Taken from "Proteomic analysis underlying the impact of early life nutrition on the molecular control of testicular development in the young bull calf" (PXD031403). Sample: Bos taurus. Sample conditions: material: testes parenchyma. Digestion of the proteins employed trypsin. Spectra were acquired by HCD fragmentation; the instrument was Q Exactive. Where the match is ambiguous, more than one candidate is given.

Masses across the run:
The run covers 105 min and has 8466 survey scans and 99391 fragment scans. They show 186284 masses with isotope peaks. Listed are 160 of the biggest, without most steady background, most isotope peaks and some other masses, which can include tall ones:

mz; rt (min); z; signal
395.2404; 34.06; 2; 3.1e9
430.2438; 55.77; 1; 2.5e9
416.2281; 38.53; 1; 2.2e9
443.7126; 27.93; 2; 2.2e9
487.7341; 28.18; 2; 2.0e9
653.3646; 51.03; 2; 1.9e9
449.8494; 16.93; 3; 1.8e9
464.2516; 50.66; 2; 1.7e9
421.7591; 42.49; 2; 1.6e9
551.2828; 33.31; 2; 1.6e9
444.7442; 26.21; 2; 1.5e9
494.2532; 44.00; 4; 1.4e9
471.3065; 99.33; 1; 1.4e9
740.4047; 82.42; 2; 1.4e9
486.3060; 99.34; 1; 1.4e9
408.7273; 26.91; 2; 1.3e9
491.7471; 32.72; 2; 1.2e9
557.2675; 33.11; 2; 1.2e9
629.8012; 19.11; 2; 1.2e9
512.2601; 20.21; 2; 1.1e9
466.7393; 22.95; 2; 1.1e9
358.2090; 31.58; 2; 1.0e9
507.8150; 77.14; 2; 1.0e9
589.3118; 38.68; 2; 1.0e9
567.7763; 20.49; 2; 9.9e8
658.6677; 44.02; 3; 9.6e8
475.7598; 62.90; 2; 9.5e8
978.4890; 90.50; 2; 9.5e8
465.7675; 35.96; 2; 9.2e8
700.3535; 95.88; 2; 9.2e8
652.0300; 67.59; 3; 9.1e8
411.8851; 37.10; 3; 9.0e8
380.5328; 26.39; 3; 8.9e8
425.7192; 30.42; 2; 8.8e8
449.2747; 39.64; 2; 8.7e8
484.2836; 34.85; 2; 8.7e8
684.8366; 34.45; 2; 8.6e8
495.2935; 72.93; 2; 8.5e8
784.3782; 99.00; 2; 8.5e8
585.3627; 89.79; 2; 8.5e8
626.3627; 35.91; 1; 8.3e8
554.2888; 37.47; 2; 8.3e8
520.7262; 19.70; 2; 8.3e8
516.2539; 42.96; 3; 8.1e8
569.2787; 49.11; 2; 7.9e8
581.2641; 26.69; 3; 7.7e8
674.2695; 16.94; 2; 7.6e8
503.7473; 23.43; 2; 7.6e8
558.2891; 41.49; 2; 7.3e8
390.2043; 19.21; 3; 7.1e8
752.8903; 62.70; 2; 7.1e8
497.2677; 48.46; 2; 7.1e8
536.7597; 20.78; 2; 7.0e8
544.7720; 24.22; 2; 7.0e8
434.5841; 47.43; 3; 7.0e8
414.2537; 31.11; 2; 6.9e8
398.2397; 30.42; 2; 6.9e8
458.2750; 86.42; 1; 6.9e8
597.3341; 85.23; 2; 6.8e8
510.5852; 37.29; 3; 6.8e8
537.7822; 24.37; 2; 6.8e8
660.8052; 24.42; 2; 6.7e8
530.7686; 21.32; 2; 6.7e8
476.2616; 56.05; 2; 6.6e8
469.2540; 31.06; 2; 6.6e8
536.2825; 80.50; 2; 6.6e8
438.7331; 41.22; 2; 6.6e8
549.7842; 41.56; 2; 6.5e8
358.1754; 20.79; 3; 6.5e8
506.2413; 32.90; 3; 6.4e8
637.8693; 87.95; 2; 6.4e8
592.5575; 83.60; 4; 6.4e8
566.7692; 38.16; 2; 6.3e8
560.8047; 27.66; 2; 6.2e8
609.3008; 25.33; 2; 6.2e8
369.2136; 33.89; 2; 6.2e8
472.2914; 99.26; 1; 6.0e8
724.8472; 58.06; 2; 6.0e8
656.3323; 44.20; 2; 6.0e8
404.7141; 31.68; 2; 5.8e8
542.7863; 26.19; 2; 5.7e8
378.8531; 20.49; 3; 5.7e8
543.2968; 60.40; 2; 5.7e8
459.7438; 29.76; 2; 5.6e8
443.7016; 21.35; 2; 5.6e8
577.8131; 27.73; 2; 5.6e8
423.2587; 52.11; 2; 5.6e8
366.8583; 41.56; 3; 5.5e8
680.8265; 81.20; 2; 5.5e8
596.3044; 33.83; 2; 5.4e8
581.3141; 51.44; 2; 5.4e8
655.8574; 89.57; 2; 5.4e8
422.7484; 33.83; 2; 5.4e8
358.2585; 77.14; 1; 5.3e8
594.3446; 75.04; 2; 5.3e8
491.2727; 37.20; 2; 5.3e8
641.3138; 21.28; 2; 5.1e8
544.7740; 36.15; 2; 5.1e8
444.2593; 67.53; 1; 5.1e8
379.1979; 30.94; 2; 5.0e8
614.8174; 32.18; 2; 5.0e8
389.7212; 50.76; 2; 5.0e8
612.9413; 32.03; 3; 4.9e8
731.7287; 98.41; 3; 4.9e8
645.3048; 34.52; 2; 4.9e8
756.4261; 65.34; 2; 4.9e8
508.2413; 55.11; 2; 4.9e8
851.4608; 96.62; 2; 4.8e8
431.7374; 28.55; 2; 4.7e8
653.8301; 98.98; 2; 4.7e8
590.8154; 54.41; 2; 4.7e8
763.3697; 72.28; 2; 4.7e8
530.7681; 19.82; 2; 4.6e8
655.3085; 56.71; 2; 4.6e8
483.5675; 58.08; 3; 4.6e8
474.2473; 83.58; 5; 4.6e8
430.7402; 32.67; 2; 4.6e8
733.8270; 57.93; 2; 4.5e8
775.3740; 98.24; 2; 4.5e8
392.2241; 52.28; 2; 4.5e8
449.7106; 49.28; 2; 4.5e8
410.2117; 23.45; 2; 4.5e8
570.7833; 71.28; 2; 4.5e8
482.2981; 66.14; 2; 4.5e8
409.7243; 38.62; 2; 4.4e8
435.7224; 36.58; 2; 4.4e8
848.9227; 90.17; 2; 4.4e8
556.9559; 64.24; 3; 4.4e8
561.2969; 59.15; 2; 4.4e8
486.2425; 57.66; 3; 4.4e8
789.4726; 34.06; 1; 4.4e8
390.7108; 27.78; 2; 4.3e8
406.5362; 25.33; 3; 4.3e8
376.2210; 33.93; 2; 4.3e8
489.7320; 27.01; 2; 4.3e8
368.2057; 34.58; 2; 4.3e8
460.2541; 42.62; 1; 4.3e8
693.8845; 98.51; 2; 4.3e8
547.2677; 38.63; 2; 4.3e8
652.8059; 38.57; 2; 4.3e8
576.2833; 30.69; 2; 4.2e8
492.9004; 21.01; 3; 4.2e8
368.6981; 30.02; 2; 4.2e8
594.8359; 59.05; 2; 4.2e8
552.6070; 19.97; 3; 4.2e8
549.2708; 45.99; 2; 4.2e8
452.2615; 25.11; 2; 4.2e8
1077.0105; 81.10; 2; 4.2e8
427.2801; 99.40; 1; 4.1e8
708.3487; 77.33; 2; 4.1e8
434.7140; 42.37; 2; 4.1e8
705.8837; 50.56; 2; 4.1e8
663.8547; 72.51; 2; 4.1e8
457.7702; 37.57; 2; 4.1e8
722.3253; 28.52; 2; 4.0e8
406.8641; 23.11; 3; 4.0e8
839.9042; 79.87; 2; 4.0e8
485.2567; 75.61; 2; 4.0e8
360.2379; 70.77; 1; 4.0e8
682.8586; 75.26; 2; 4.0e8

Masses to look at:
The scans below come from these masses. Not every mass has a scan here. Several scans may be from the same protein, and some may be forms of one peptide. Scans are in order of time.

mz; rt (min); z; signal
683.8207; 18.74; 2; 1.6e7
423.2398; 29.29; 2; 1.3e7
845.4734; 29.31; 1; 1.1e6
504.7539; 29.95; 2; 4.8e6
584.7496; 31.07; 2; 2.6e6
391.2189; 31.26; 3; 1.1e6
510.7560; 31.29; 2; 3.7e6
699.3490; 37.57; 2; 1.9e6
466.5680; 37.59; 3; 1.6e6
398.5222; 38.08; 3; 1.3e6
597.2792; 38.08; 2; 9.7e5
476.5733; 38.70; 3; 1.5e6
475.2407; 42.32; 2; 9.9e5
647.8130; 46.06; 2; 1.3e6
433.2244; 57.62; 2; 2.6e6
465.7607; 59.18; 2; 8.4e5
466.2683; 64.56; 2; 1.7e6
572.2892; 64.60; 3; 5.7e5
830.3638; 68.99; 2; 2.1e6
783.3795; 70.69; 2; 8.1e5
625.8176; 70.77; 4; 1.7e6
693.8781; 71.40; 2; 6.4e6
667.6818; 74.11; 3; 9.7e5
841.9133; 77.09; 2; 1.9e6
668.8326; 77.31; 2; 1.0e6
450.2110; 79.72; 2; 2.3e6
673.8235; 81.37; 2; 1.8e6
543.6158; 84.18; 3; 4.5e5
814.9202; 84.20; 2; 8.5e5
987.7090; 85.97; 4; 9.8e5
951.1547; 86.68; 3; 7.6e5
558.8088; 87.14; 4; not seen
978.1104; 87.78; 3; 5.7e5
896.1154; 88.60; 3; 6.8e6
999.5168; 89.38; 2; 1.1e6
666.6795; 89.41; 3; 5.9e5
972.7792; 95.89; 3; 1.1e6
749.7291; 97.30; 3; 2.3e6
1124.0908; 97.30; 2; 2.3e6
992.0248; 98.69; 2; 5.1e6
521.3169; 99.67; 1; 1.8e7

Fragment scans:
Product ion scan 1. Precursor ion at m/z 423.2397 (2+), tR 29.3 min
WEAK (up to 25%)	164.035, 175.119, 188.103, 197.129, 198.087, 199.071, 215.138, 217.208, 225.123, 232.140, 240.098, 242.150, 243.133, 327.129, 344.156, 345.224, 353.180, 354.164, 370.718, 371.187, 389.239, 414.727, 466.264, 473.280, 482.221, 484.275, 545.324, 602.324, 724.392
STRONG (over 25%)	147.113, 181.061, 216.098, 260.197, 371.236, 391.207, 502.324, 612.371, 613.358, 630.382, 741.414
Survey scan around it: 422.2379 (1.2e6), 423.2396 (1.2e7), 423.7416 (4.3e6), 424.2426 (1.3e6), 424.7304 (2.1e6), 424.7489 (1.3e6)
Candidate: SQQLELK - near certain, 99%
Source protein: Nesprin-2 (SYNE2, F1MF78)
Fragment ions: y1 147.113; y2 260.197; y3 389.239; y4 502.324; y5 630.382; b2 216.098; b3 344.156; y5-H2O 612.371; y5-NH3 613.358; y6-NH3 741.414; y6-H2O++ 370.718; b2-H2O 198.087; b2-NH3 199.071; b3-NH3 327.129; a2 188.103; parent-NH3++ 414.727; internal LE-CO 215.138; internal LE-H2O 225.123; internal QL 242.150; internal LE 243.133; internal QLEL 484.275

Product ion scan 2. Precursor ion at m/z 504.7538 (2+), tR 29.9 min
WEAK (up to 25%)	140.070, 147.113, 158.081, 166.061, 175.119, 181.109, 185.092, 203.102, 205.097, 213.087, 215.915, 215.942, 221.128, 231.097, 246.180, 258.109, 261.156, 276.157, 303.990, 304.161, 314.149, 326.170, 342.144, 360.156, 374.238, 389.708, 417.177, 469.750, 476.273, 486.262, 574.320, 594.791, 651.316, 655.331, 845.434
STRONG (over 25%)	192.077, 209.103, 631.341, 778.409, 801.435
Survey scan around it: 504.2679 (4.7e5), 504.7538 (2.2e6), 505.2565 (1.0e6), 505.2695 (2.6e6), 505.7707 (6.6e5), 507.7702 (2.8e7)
Candidate: ETFGAEQVK - near certain, 99%
Source protein: Nesprin-2 (SYNE2, F1MF78)
Fragment ions: y1 147.113; y2 246.180; y3 374.238; y5 574.320; y6 631.341; y7 778.409; y7++ 389.708; b2 231.097; b2-H2O 213.087; b3-H2O 360.156; b4-H2O 417.177; a2 203.102; internal FG 205.097; internal EQ 258.109

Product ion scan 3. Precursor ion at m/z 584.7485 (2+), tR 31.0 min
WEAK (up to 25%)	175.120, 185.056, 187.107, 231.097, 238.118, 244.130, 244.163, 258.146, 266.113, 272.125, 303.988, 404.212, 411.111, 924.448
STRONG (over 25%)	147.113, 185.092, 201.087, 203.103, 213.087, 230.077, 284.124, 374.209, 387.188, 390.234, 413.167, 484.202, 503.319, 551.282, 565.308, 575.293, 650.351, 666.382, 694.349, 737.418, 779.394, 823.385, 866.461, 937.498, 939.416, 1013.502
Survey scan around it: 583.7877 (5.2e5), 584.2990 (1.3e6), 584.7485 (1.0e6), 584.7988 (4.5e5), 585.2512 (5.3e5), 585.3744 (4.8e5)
Candidate: DNC[Carbamidomethyl]EVFQEK - near certain, 99%
Source protein: Nesprin-2 (SYNE2, F1MF78)
Fragment ions: y1 147.113; y3 404.212; y4 551.282; y5 650.351; y6 779.394; y7 939.416; b2 230.077; y2-H2O 258.146; y3-NH3 387.188

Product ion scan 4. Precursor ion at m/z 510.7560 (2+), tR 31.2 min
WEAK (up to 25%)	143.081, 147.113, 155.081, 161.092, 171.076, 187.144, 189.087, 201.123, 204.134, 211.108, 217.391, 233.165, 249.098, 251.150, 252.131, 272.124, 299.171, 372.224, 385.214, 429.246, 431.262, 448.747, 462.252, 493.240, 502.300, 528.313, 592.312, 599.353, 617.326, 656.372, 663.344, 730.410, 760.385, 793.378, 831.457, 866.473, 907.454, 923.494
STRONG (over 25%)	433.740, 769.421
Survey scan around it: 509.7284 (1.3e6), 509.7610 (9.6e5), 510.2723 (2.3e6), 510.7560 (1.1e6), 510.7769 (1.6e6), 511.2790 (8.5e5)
Candidate: VQAEMDSIK - very likely, 90%
Source protein: Nesprin-2 (SYNE2, F1MF78)
Fragment ions: y1 147.113; y4 462.252; y7 793.378; b3 299.171; b2-NH3 211.108

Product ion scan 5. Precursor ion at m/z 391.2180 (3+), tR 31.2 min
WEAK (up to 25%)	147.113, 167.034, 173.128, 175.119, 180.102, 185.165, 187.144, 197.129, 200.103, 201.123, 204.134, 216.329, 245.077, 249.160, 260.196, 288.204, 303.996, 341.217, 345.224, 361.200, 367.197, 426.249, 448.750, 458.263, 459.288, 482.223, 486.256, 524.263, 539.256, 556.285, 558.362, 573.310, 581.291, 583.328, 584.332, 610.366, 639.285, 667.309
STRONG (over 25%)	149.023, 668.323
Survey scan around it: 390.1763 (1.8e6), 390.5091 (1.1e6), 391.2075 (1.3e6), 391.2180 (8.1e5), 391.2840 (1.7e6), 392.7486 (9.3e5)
Candidate: KIDEINNGLR - very likely, 90%
Source protein: Nesprin-2 (SYNE2, F1MF78)
Fragment ions: y1 175.119; y2 288.204; y3 345.224; y5 573.310; b4 486.256; y5-NH3 556.285; a4 458.263

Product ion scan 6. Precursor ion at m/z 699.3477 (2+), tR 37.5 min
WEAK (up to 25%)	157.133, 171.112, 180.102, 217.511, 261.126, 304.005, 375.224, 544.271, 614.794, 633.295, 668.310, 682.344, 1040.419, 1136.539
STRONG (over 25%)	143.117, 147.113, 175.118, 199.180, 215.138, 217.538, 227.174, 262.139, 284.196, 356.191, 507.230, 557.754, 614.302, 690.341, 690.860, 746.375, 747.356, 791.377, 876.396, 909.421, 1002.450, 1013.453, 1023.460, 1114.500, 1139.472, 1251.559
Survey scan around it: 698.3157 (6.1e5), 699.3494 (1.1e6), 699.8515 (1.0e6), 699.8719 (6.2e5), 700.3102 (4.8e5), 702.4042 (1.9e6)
Candidate: GLITHEEENLDK - near certain, 99%
Source protein: Nesprin-2 (SYNE2, F1MF78)
Fragment ions: y1 147.113; y2 262.139; y3 375.224; y6 747.356; y7 876.396; y8 1013.453; y8++ 507.230; y9 1114.500; y9++ 557.754; y10++ 614.302; b2 171.112; b3 284.196; b8 909.421; b9 1023.460; a2 143.117; parent-H2O++ 690.341; internal LI-CO 199.180; internal IT 215.138; internal LI 227.174

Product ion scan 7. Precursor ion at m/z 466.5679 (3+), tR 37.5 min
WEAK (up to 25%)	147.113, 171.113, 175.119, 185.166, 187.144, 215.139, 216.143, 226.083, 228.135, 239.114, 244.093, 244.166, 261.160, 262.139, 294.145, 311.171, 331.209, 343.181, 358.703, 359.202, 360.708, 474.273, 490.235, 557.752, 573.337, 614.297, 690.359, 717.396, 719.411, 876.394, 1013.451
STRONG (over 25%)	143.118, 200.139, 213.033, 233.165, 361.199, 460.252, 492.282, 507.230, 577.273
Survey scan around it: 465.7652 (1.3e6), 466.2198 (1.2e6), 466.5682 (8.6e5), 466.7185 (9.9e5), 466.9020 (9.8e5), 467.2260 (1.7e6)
Same neutral mass as scan 6, in a different charge state and at about the same time. Recurring here: that scan's b2, y1, y2, y7, y8, y8++, y9++ and y10++.
Candidate: GLITHEEENLDK - near certain, 99%
Source protein: Nesprin-2 (SYNE2, F1MF78)
Fragment ions: y1 147.113; y2 262.139; y7 876.394; y8 1013.451; y8++ 507.230; y9++ 557.752; y10++ 614.297; b2 171.113; a2 143.118

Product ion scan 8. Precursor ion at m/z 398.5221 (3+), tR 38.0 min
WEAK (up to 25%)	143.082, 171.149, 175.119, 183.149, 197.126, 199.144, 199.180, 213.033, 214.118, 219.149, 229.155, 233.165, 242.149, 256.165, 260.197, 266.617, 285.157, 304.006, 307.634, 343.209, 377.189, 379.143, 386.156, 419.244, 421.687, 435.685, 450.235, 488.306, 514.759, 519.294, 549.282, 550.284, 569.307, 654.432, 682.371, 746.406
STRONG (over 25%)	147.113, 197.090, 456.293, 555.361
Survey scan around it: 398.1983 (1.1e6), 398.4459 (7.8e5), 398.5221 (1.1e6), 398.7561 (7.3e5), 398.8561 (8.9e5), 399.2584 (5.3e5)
Candidate: M[Oxidation]EEYHDLLK - very likely, 90%
Source protein: Nesprin-2 (SYNE2, F1MF78)
Fragment ions: y1 147.113; y2 260.197; y4 488.306; y7-H2O++ 450.235; y8-H2O++ 514.759; parent-CH4SO+++ 377.189
Further peaks fit a co-eluting peptide: AAVVLPAR/2 at m/z 398.76, with b2 143.082; y1 175.119; b3 242.149; y3 343.209; y4 456.293; y5 555.361; y6 654.432

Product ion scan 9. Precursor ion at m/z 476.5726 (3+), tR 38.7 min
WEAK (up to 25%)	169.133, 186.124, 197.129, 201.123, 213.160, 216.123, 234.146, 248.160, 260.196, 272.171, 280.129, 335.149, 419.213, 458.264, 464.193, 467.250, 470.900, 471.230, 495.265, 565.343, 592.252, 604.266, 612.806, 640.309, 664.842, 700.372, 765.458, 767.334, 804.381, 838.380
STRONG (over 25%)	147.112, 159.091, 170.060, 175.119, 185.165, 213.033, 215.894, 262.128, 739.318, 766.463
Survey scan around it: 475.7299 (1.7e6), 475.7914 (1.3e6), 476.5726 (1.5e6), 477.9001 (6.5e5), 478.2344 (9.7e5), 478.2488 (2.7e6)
Candidate: WQYLHHELSSK - very likely, 90%
Source protein: Nesprin-2 (SYNE2, F1MF78)
Fragment ions: y1 147.112; y2 234.146; y6 700.372; y7++ 419.213; y8-NH3++ 467.250; y10-NH3++ 612.806; parent-NH3+++ 470.900; imm(W) 159.091; parent-NH3+++ isotope 471.230

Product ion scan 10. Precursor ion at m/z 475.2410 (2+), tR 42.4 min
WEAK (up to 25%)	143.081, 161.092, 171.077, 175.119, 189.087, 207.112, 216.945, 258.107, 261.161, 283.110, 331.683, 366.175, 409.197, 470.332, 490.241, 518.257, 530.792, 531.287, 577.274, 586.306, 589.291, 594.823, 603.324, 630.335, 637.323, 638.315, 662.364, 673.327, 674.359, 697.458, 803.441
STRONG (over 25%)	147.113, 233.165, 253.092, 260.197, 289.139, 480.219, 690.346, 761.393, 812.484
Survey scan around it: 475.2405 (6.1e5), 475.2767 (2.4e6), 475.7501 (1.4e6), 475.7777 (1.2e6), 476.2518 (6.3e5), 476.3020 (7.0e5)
Candidate: STSALWER - near certain, 99%
Source protein: Nesprin-2 (SYNE2, F1MF78)
Fragment ions: y1 175.119; y3 490.241; y4 603.324; y5 674.359; y6 761.393; b2 189.087; b2-H2O 171.077; b3-H2O 258.107; a2 161.092

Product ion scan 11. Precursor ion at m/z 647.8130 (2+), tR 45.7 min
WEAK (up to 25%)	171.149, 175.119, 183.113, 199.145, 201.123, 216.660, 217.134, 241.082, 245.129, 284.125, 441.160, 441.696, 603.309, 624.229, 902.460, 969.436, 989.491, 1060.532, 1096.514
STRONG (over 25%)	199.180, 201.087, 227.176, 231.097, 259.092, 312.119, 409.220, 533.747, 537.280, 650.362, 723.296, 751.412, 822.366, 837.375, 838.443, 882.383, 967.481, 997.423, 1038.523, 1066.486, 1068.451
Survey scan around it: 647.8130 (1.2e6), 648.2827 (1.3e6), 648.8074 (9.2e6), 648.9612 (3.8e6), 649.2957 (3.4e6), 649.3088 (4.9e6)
Candidate: LLADPADYDSSK - very likely, 90%
Source protein: Nesprin-2 (SYNE2, F1MF78)
Fragment ions: y8 882.383; y8++ 441.696; y10 1068.451; b2 227.176; a2 199.180; internal ADP 284.125
Further peaks fit a co-eluting peptide: EEAESTLQSFR/2 at m/z 648.81, with y1 175.119; b2 259.092; y3 409.220; y4 537.280; y5 650.362; y6 751.412; y7 838.443; y8 967.481; y9 1038.523

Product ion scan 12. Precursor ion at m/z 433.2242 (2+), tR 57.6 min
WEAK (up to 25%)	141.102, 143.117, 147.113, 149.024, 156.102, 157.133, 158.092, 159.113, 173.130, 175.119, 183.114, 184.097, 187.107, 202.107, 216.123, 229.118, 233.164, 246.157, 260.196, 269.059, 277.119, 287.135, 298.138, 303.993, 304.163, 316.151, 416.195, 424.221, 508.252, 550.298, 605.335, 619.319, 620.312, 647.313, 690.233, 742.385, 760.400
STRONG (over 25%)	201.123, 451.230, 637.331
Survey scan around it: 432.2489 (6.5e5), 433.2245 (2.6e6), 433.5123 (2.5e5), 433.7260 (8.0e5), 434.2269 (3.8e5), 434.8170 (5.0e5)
Candidate: DLSVFER - near certain, 99%
Source protein: Nesprin-2 (SYNE2, F1MF78)
Fragment ions: y1 175.119; y2 304.163; y3 451.230; y4 550.298; y5 637.331; b2 229.118; b3 316.151; y1-NH3 158.092; y2-NH3 287.135; y5-H2O 619.319; b3-H2O 298.138; a2 201.123; parent-H2O++ 424.221; internal SV-CO 159.113; internal SV 187.107; internal FE 277.119

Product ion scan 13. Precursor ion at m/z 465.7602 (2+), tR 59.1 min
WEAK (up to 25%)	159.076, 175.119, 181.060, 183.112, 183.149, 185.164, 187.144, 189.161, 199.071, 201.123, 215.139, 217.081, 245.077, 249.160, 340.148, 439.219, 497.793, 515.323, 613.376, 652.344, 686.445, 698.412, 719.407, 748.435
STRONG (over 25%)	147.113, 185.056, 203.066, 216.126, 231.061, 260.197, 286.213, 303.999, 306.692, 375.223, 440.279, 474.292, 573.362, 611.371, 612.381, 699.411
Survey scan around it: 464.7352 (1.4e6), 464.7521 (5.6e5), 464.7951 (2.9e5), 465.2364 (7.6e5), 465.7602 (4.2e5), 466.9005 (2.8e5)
Candidate: EDLVVDLK - near certain, 99%
Source protein: Nesprin-2 (SYNE2, F1MF78)
Fragment ions: y1 147.113; y2 260.197; y3 375.223; y4 474.292; y5 573.362; y6 686.445; b2 245.077; b3-H2O 340.148; b4-H2O 439.219; a2 217.081

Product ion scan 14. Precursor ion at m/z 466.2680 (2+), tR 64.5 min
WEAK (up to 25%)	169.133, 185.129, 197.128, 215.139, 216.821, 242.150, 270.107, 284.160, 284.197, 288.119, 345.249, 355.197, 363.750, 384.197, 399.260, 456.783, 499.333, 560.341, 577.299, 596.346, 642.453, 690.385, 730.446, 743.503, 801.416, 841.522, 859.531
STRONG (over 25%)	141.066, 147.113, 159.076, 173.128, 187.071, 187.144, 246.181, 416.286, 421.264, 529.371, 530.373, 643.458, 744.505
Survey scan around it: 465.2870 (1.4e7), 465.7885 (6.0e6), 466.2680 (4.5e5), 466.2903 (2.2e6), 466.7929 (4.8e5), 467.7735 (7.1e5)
Candidate: LQLGEMIK - very likely, 90%
Source protein: Nesprin-2 (SYNE2, F1MF78)
Fragment ions: y1 147.113; y5 577.299; y6 690.385; b2 242.150; y7-NH3 801.416
Further peaks fit a co-eluting peptide: ADTLLAVVK/2 at m/z 465.29, with b2 187.071; y2 246.181; b3 288.119; y3 345.249; y4 416.286; y5 529.371; y6 642.453; y7 743.503

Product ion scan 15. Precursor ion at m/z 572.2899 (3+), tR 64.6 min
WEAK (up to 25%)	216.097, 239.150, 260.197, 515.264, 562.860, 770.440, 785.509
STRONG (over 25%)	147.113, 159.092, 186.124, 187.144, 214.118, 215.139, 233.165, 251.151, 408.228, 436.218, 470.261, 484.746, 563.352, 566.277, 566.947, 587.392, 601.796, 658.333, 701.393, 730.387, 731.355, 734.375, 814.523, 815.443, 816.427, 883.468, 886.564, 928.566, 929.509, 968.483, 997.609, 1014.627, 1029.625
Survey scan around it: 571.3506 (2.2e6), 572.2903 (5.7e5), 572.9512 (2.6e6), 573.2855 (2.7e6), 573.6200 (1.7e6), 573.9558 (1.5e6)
Candidate: WTQVNQDIADQLQR - toss-up, 60%
Source protein: Nesprin-2 (SYNE2, F1MF78), if the peptide is right
Fragment ions: y6 730.387; b4 515.264; parent-H2O+++ 566.277; imm(W) 159.092

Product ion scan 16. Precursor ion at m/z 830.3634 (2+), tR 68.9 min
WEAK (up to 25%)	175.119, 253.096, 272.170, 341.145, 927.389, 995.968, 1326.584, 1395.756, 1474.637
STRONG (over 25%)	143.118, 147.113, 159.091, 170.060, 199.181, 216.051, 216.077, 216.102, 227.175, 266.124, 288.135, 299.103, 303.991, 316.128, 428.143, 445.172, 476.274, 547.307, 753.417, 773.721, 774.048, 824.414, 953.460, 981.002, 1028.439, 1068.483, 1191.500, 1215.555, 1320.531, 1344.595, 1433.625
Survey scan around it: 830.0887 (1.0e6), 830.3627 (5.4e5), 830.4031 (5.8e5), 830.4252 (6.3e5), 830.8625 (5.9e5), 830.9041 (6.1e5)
Candidate: WEEFDENYASLEK - near certain, 99%
Source protein: Nesprin-2 (SYNE2, F1MF78)
Fragment ions: y1 147.113; y4 476.274; y5 547.307; y7 824.414; y8 953.460; y9 1068.483; y10 1215.555; y11 1344.595; b2 316.128; b3 445.172; y11-H2O 1326.584; a2 288.135; imm(W) 159.091

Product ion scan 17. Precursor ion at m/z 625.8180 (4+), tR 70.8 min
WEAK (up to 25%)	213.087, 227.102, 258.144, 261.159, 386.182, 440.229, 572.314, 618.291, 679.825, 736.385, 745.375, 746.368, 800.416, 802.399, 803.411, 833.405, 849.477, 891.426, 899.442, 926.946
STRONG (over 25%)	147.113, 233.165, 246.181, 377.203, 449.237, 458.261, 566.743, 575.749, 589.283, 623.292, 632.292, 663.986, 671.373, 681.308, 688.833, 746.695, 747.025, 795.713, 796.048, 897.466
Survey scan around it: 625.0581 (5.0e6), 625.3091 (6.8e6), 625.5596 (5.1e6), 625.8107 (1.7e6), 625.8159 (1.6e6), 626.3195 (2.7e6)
Candidate: EFDHIQHNELLLNPEVNPDVK - near certain, 99%
Source protein: Nesprin-2 (SYNE2, F1MF78)
Fragment ions: y1 147.113; y2 246.181; y4 458.261; y6 671.373; y7 800.416; y8 897.466; y8++ 449.237; b9++ 575.749; b10++ 632.292; b11++ 688.833; b12++ 745.375; b13++ 802.399; y8-H2O++ 440.229; b9-H2O++ 566.743; b10-H2O++ 623.292; b11-H2O++ 679.825; internal PD 213.087; internal PE 227.102

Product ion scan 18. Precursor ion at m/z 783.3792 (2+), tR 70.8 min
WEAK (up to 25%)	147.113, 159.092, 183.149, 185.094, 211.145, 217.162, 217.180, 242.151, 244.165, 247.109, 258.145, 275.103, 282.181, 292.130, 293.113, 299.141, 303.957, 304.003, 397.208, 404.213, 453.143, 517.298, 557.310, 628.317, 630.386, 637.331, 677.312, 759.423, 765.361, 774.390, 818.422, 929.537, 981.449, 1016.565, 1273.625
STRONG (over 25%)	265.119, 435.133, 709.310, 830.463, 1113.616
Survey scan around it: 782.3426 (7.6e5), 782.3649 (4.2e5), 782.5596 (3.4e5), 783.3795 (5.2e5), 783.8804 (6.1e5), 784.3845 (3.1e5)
Candidate: EYC[Carbamidomethyl]PSVAEIIQEK - near certain, 99%
Source protein: Nesprin-2 (SYNE2, F1MF78)
Fragment ions: y1 147.113; y3 404.213; y4 517.298; y5 630.386; y6 759.423; y7 830.463; y8 929.537; y9 1016.565; y10 1113.616; y10++ 557.310; y11++ 637.331; b2 293.113; b3 453.143; y2-H2O 258.145; y11-H2O++ 628.317; b2-H2O 275.103; b3-H2O 435.133; a2 265.119; internal PS 185.094; internal IQ 242.151

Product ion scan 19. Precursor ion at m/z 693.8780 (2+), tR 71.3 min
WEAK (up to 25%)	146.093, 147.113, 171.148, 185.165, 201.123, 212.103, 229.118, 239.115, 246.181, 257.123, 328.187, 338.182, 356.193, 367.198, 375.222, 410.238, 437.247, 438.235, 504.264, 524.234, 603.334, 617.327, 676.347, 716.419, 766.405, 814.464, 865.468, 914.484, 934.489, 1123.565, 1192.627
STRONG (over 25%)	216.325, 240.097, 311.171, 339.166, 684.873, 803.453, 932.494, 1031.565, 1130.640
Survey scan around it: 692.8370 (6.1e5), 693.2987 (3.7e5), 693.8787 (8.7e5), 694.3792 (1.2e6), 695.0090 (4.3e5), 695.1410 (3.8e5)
Candidate: QQVVESLVEEVK - near certain, 99%
Source protein: Nesprin-2 (SYNE2, F1MF78)
Fragment ions: y1 147.113; y2 246.181; y3 375.222; y4 504.264; y5 603.334; y6 716.419; y7 803.453; y8 932.494; y9 1031.565; y10 1130.640; b2 257.123; b3 356.193; y8-H2O 914.484; b2-H2O 239.115; b2-NH3 240.097; b3-H2O 338.182; b3-NH3 339.166; b4-H2O 437.247; b4-NH3 438.235; b7-H2O 766.405; b8-H2O 865.468; b10-H2O 1123.565; parent-H2O++ 684.873; internal SL 201.123; internal VE 229.118; internal VVE 328.187

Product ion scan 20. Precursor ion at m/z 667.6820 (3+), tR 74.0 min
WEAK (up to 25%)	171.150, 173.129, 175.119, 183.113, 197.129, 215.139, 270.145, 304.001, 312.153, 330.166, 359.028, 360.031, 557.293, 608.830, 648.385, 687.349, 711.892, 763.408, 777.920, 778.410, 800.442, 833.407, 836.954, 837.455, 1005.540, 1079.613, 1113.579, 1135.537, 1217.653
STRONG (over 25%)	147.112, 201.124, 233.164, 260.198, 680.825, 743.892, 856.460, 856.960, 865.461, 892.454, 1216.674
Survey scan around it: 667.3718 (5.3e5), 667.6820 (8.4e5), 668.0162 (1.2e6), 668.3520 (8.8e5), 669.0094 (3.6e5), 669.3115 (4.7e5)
Candidate: GDVGTQQVHYETLALELK - very likely, 90%
Source protein: Nesprin-2 (SYNE2, F1MF78)
Fragment ions: y1 147.112; y2 260.198; y9 1079.613; y10 1216.674; y10++ 608.830; y14++ 836.954; y15++ 865.461; y13-NH3++ 777.920; y15-H2O++ 856.460; y15-NH3++ 856.960; y14++ isotope 837.455
Further peaks fit a co-eluting peptide: ISEIEDAAFLAR/2 at m/z 667.85, with y1 175.119; b2 201.124; b3 330.166; y6 648.385; y7 763.408; y8 892.454; y9 1005.540

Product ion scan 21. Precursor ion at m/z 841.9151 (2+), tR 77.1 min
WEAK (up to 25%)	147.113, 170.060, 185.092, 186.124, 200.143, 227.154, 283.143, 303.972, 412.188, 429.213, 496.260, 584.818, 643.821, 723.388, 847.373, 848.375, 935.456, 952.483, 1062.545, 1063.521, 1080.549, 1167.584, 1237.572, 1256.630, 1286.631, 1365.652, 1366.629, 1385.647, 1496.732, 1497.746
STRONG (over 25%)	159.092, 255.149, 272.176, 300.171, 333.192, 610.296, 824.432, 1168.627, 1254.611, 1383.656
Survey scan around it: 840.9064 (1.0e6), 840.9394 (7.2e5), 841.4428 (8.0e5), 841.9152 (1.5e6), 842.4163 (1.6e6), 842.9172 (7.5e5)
Candidate: WLESSQQTLNYWK - near certain, 99%
Source protein: Nesprin-2 (SYNE2, F1MF78)
Fragment ions: y1 147.113; y2 333.192; y3 496.260; y4 610.296; y5 723.388; y6 824.432; y7 952.483; y8 1080.549; y9 1167.584; y10 1254.611; y11 1383.656; y12 1496.732; b2 300.171; b3 429.213; y7-NH3 935.456; y8-H2O 1062.545; y8-NH3 1063.521; y10-NH3 1237.572; y11-H2O 1365.652; y11-NH3 1366.629; a2 272.176; imm(W) 159.092; y12 isotope 1497.746

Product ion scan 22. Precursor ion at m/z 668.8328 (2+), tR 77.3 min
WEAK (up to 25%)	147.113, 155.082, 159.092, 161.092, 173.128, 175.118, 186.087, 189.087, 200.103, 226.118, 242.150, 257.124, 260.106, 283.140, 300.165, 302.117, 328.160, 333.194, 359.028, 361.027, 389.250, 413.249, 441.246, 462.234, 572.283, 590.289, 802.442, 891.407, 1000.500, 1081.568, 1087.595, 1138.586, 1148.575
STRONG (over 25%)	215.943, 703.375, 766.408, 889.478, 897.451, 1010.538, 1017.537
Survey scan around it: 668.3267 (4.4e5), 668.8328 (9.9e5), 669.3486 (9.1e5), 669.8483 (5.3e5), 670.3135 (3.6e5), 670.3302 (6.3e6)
Candidate: TSMQSVLQEWK - near certain, 99%
Source protein: Nesprin-2 (SYNE2, F1MF78)
Fragment ions: y1 147.113; y2 333.194; y3 462.234; y4 590.289; y5 703.375; y6 802.442; y7 889.478; y8 1017.537; y9 1148.575; b2 189.087; y4-H2O 572.283; y8-NH3 1000.500; b3-H2O 302.117; a2 161.092; imm(W) 159.092
Further peaks fit a co-eluting peptide: GAAGALMVYDITR/2 at m/z 669.35, with y1 175.118; b3 200.103; b4 257.124; b5 328.160; y3 389.250; b6 441.246; y6 766.408; y7 897.451; y8 1010.538; y9 1081.568; y10 1138.586

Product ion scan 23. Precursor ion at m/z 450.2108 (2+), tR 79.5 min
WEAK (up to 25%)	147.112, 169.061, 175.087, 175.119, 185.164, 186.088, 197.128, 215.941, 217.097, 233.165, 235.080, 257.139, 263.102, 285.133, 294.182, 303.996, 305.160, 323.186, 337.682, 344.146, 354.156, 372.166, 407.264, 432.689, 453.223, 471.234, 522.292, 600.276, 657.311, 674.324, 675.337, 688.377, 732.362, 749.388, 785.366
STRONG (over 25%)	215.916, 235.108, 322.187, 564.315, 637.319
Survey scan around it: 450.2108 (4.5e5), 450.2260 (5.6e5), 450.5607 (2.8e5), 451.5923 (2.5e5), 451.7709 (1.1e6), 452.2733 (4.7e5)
Candidate: DFDDLFK - near certain, 99%
Source protein: Nesprin-2 (SYNE2, F1MF78)
Fragment ions: y1 147.112; y2 294.182; y3 407.264; y4 522.292; y5 637.319; b2 263.102; a2 235.108; internal DDL 344.146
Further peaks fit a co-eluting peptide: HFSVEGQLEFR/3 at m/z 450.23, with y1 175.119; b2 285.133; y2 322.187; b3 372.166; b4 471.234; y4 564.315; b5 600.276; y6 749.388

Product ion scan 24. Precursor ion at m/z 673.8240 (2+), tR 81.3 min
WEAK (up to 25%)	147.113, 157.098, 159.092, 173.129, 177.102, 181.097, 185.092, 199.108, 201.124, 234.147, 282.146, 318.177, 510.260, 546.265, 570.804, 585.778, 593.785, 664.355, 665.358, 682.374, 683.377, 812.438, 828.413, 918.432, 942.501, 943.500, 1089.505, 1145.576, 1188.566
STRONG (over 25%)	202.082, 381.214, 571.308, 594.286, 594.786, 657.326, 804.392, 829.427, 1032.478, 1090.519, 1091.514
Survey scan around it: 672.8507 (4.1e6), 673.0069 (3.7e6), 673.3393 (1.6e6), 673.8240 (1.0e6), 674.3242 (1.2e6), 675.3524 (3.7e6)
Candidate: SNINNFFEFSK - near certain, 99%
Source protein: Nesprin-2 (SYNE2, F1MF78)
Fragment ions: y1 147.113; y2 234.147; y3 381.214; y4 510.260; y5 657.326; y6 804.392; y7 918.432; y8 1032.478; y9 1145.576; b2 202.082

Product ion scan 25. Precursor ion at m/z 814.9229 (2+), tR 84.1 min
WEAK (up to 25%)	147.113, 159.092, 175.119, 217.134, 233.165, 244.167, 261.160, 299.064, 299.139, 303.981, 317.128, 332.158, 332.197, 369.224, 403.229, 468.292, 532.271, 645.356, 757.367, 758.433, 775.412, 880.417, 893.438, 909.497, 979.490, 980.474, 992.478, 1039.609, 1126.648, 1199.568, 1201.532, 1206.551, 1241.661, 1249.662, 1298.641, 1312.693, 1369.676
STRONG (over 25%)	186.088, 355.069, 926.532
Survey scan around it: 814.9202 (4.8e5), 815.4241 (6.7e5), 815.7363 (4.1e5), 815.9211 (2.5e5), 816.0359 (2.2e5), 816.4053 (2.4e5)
Candidate: ANMADSLPALLEQQK - near certain, 99%
Source protein: Nesprin-2 (SYNE2, F1MF78)
Fragment ions: y1 147.113; y3 403.229; y4 532.271; y5 645.356; y6 758.433; y8 926.532; y9 1039.609; y10 1126.648; y11 1241.661; y12 1312.693; b2 186.088; b3 317.128; y8-NH3 909.497

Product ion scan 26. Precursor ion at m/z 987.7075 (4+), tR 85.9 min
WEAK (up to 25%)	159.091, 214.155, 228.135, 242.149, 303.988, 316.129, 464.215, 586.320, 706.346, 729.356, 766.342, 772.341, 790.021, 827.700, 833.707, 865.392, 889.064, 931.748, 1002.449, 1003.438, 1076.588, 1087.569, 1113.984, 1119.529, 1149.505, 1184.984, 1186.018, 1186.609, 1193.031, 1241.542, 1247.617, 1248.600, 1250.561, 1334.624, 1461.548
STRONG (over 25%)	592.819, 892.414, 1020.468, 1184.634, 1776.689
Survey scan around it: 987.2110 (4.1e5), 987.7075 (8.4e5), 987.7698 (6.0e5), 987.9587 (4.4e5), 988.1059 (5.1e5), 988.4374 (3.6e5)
Candidate: QILNNYPAEFSHEHMSTDQAANLSQVQGEIEGMEK with an M+2 precursor - likely, 80%
Source protein: Nesprin-2 (SYNE2, F1MF78), if the peptide is right
Fragment ions: y4 464.215; y6 706.346; y8 892.414; y9 1020.468; y10 1119.529; y12 1334.624; b2 242.149; b21++ 1193.031; b22+++ 833.707; y9-H2O 1002.449; y9-NH3 1003.438; b6-NH3 729.356; b22-NH3++ 1241.542; a2 214.155

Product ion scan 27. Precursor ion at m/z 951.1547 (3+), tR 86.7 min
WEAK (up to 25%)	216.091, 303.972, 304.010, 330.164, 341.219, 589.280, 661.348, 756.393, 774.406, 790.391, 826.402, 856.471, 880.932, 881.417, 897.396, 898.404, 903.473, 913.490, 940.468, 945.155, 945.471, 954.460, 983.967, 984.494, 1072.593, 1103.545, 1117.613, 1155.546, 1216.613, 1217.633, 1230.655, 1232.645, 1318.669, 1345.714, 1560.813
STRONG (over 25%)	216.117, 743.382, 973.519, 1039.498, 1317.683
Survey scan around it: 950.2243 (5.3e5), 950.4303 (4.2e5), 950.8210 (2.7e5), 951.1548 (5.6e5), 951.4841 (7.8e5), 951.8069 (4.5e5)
Candidate: ALDELRQNYLTSESGTVPLLEDTASK with an M+1 precursor - very likely, 90%
Source protein: Nesprin-2 (SYNE2, F1MF78)
Fragment ions: y9 973.519; y10 1072.593; y12 1230.655; b8 940.468; b9 1103.545; b10 1216.613; b11 1317.683; b16-H2O++ 880.932; b16-NH3++ 881.417; parent-NH3+++ 945.155

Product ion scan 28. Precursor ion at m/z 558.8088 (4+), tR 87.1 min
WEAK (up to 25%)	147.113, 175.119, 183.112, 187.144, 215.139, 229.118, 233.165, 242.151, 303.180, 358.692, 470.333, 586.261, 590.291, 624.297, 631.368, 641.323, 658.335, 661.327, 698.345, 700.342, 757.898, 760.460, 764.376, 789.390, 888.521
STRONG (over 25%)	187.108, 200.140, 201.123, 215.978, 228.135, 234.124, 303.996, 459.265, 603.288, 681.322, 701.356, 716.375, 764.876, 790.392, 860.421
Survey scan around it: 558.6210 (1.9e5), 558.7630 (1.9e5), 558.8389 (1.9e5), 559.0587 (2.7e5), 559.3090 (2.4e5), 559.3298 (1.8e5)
Candidate: not identified

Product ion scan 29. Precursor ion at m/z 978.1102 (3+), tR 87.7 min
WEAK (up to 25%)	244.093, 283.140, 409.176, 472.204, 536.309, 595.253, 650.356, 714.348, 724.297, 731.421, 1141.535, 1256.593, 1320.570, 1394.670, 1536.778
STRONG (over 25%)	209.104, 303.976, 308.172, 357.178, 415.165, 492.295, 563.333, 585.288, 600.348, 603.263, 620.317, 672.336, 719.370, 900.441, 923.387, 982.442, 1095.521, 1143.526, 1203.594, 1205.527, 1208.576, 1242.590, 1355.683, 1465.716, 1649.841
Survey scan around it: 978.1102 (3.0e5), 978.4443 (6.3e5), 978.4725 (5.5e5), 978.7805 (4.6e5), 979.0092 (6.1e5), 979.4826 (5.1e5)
Candidate: LNELDSEVQDIVEQDPGQAQEWM[Oxidation]DK - near certain, 99%
Source protein: Nesprin-2 (SYNE2, F1MF78)
Fragment ions: y3 409.176; y4 595.253; y5 724.297; y7 923.387; y10 1205.527; y10++ 603.263; y11 1320.570; b3 357.178; b5 585.288; b8 900.441; b10 1143.526; b11 1256.593; b12 1355.683; y10-CH4SO 1141.535; internal PGQ 283.140; internal NELD 472.204

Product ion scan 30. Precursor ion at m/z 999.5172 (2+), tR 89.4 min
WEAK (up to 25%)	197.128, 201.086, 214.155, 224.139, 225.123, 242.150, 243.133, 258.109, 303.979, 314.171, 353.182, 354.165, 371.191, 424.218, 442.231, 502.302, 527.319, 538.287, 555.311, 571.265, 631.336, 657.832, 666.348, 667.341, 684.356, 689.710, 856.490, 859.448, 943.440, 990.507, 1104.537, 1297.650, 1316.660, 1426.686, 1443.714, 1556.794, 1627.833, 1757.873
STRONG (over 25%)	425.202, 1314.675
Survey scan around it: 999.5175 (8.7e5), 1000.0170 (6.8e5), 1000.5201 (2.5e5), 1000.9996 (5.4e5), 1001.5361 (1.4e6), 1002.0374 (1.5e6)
Candidate: QLEALEPLNMEVENQIK - near certain, 99%
Source protein: Nesprin-2 (SYNE2, F1MF78)
Fragment ions: y4 502.302; y5 631.336; y7 859.448; y8 990.507; y9 1104.537; y11 1314.675; y11++ 657.832; y12 1443.714; y13 1556.794; y14 1627.833; b2 242.150; b3 371.191; b4 442.231; b5 555.311; b6 684.356; y11-NH3 1297.650; y12-NH3 1426.686; b2-H2O 224.139; b2-NH3 225.123; b3-H2O 353.182; b3-NH3 354.165; b4-H2O 424.218; b4-NH3 425.202; b5-NH3 538.287; b6-H2O 666.348; b6-NH3 667.341; a2 214.155; a5 527.319; internal EA 201.086; internal LE 243.133; internal LEA 314.171

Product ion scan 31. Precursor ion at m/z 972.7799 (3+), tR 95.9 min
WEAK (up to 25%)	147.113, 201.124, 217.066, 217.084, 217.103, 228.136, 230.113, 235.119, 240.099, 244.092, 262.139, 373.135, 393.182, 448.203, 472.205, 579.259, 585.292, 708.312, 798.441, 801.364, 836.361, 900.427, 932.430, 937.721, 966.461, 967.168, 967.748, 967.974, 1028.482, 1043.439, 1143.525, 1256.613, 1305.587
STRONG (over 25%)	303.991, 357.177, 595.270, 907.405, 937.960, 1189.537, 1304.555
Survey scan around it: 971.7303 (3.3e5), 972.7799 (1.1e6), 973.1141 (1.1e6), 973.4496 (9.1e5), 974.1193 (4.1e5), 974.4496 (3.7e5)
Relative to scan 29, this peptide measures about 15.99 Da lighter. Shared peaks include scan 29's b3, b5, b8, b10 and b11. Moved by the same mass: scan 29's y3 to 393.182, y4 to 579.259, y5 to 708.312, y7 to 907.405, y10 to 1189.537.
Candidate: LNELDSEVQDIVEQDPGQAQEWMDK - near certain, 99%
Source protein: Nesprin-2 (SYNE2, F1MF78)
Fragment ions: y1 147.113; y2 262.139; y3 393.182; y4 579.259; y5 708.312; y6 836.361; y7 907.405; y10 1189.537; y10++ 595.270; y11 1304.555; b2 228.136; b3 357.177; b5 585.292; b7 801.364; b8 900.427; b9 1028.482; b10 1143.525; b11 1256.613; internal SE 217.084; internal NE 244.092; internal EQD 373.135; internal NELD 472.205

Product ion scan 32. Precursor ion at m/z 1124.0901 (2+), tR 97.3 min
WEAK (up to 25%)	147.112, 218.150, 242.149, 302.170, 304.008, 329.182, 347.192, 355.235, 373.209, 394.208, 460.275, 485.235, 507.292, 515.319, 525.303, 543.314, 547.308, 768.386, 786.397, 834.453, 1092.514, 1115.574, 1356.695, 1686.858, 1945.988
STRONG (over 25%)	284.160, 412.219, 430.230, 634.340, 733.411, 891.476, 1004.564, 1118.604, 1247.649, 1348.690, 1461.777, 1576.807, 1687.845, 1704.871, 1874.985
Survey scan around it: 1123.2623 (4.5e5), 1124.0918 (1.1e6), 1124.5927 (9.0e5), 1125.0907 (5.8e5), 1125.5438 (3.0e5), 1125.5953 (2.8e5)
Candidate: STIAGIQDLTENLGTVSSLEAK - near certain, 99%
Source protein: Nesprin-2 (SYNE2, F1MF78)
Fragment ions: y1 147.112; y2 218.150; y3 347.192; y4 460.275; y5 547.308; y6 634.340; y7 733.411; y8 834.453; y9 891.476; y10 1004.564; y11 1118.604; y12 1247.649; y13 1348.690; y14 1461.777; y15 1576.807; y16 1704.871; y18 1874.985; y19 1945.988; b3 302.170; b4 373.209; b5 430.230; b6 543.314; b8 786.397; b13 1356.695; y3-H2O 329.182; y16-H2O 1686.858; y16-NH3 1687.845; b3-H2O 284.160; b5-H2O 412.219; b6-H2O 525.303; b8-H2O 768.386; a6 515.319; parent-NH3++ 1115.574; internal IQ 242.149; internal IAGI 355.235

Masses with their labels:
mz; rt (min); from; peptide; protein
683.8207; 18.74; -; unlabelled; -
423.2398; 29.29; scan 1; SQQLELK; SYNE2
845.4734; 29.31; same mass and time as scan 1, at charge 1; SQQLELK; SYNE2
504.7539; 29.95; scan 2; ETFGAEQVK; SYNE2
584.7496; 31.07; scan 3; DNC[Carbamidomethyl]EVFQEK; SYNE2
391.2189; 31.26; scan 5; KIDEINNGLR; SYNE2
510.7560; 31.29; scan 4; VQAEMDSIK; SYNE2
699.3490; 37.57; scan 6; GLITHEEENLDK; SYNE2
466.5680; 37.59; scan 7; GLITHEEENLDK; SYNE2
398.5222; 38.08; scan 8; M[Oxidation]EEYHDLLK; SYNE2
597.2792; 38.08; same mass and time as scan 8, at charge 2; M[Oxidation]EEYHDLLK; SYNE2
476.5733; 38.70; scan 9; WQYLHHELSSK; SYNE2
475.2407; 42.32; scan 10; STSALWER; SYNE2
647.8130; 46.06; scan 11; LLADPADYDSSK; SYNE2
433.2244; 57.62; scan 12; DLSVFER; SYNE2
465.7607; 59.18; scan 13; EDLVVDLK; SYNE2
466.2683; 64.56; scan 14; LQLGEMIK; SYNE2
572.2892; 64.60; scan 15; WTQVNQDIADQLQR (uncertain); SYNE2, if the peptide is right
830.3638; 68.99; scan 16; WEEFDENYASLEK; SYNE2
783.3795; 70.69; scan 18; EYC[Carbamidomethyl]PSVAEIIQEK; SYNE2
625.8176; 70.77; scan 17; EFDHIQHNELLLNPEVNPDVK; SYNE2
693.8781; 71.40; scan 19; QQVVESLVEEVK; SYNE2
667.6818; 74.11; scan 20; GDVGTQQVHYETLALELK; SYNE2
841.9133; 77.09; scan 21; WLESSQQTLNYWK; SYNE2
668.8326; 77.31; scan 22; TSMQSVLQEWK; SYNE2
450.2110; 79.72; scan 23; DFDDLFK; SYNE2
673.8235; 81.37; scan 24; SNINNFFEFSK; SYNE2
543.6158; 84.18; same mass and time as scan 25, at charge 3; ANMADSLPALLEQQK; SYNE2
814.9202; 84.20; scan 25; ANMADSLPALLEQQK; SYNE2
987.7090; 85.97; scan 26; QILNNYPAEFSHEHMSTDQAANLSQVQGEIEGMEK with an M+2 precursor (uncertain); SYNE2, if the peptide is right
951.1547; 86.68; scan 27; ALDELRQNYLTSESGTVPLLEDTASK with an M+1 precursor; SYNE2
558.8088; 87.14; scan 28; unlabelled; -
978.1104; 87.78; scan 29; LNELDSEVQDIVEQDPGQAQEWM[Oxidation]DK; SYNE2
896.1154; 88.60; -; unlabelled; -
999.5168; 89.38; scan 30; QLEALEPLNMEVENQIK; SYNE2
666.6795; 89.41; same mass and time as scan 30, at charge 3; QLEALEPLNMEVENQIK; SYNE2
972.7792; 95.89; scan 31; LNELDSEVQDIVEQDPGQAQEWMDK; SYNE2
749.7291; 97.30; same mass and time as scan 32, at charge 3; STIAGIQDLTENLGTVSSLEAK; SYNE2
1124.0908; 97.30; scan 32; STIAGIQDLTENLGTVSSLEAK; SYNE2
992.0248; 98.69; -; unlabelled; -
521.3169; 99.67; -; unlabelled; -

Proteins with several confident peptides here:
- Scans 1, 2, 3, 4, 5, 6, 7, 8, 9, 10, 11, 12, 13, 14, 16, 17, 18, 19, 20, 21, 22, 23, 24, 25, 27, 29, 30, 31 and 32: 27 peptides of Nesprin-2 (SYNE2, F1MF78). These scans cover residues 2718-2734, 2785-2796, 2832-2838, 2910-2916, 2964-2984, 3116-3122, 3197-3214, 3312-3333, 3449-3456, 3698-3707, 3741-3765, 3794-3802, 3814-3825, 4061-4068, 4457-4467, 4564-4581, 4814-4822, 4845-4857, 4964-4976, 4991-5001, 5230-5255, 5275-5285, 5351-5363, 5516-5527, 5624-5638 and 5802-5809 of its 6920 residues. Scans 15 and 26 may belong here too.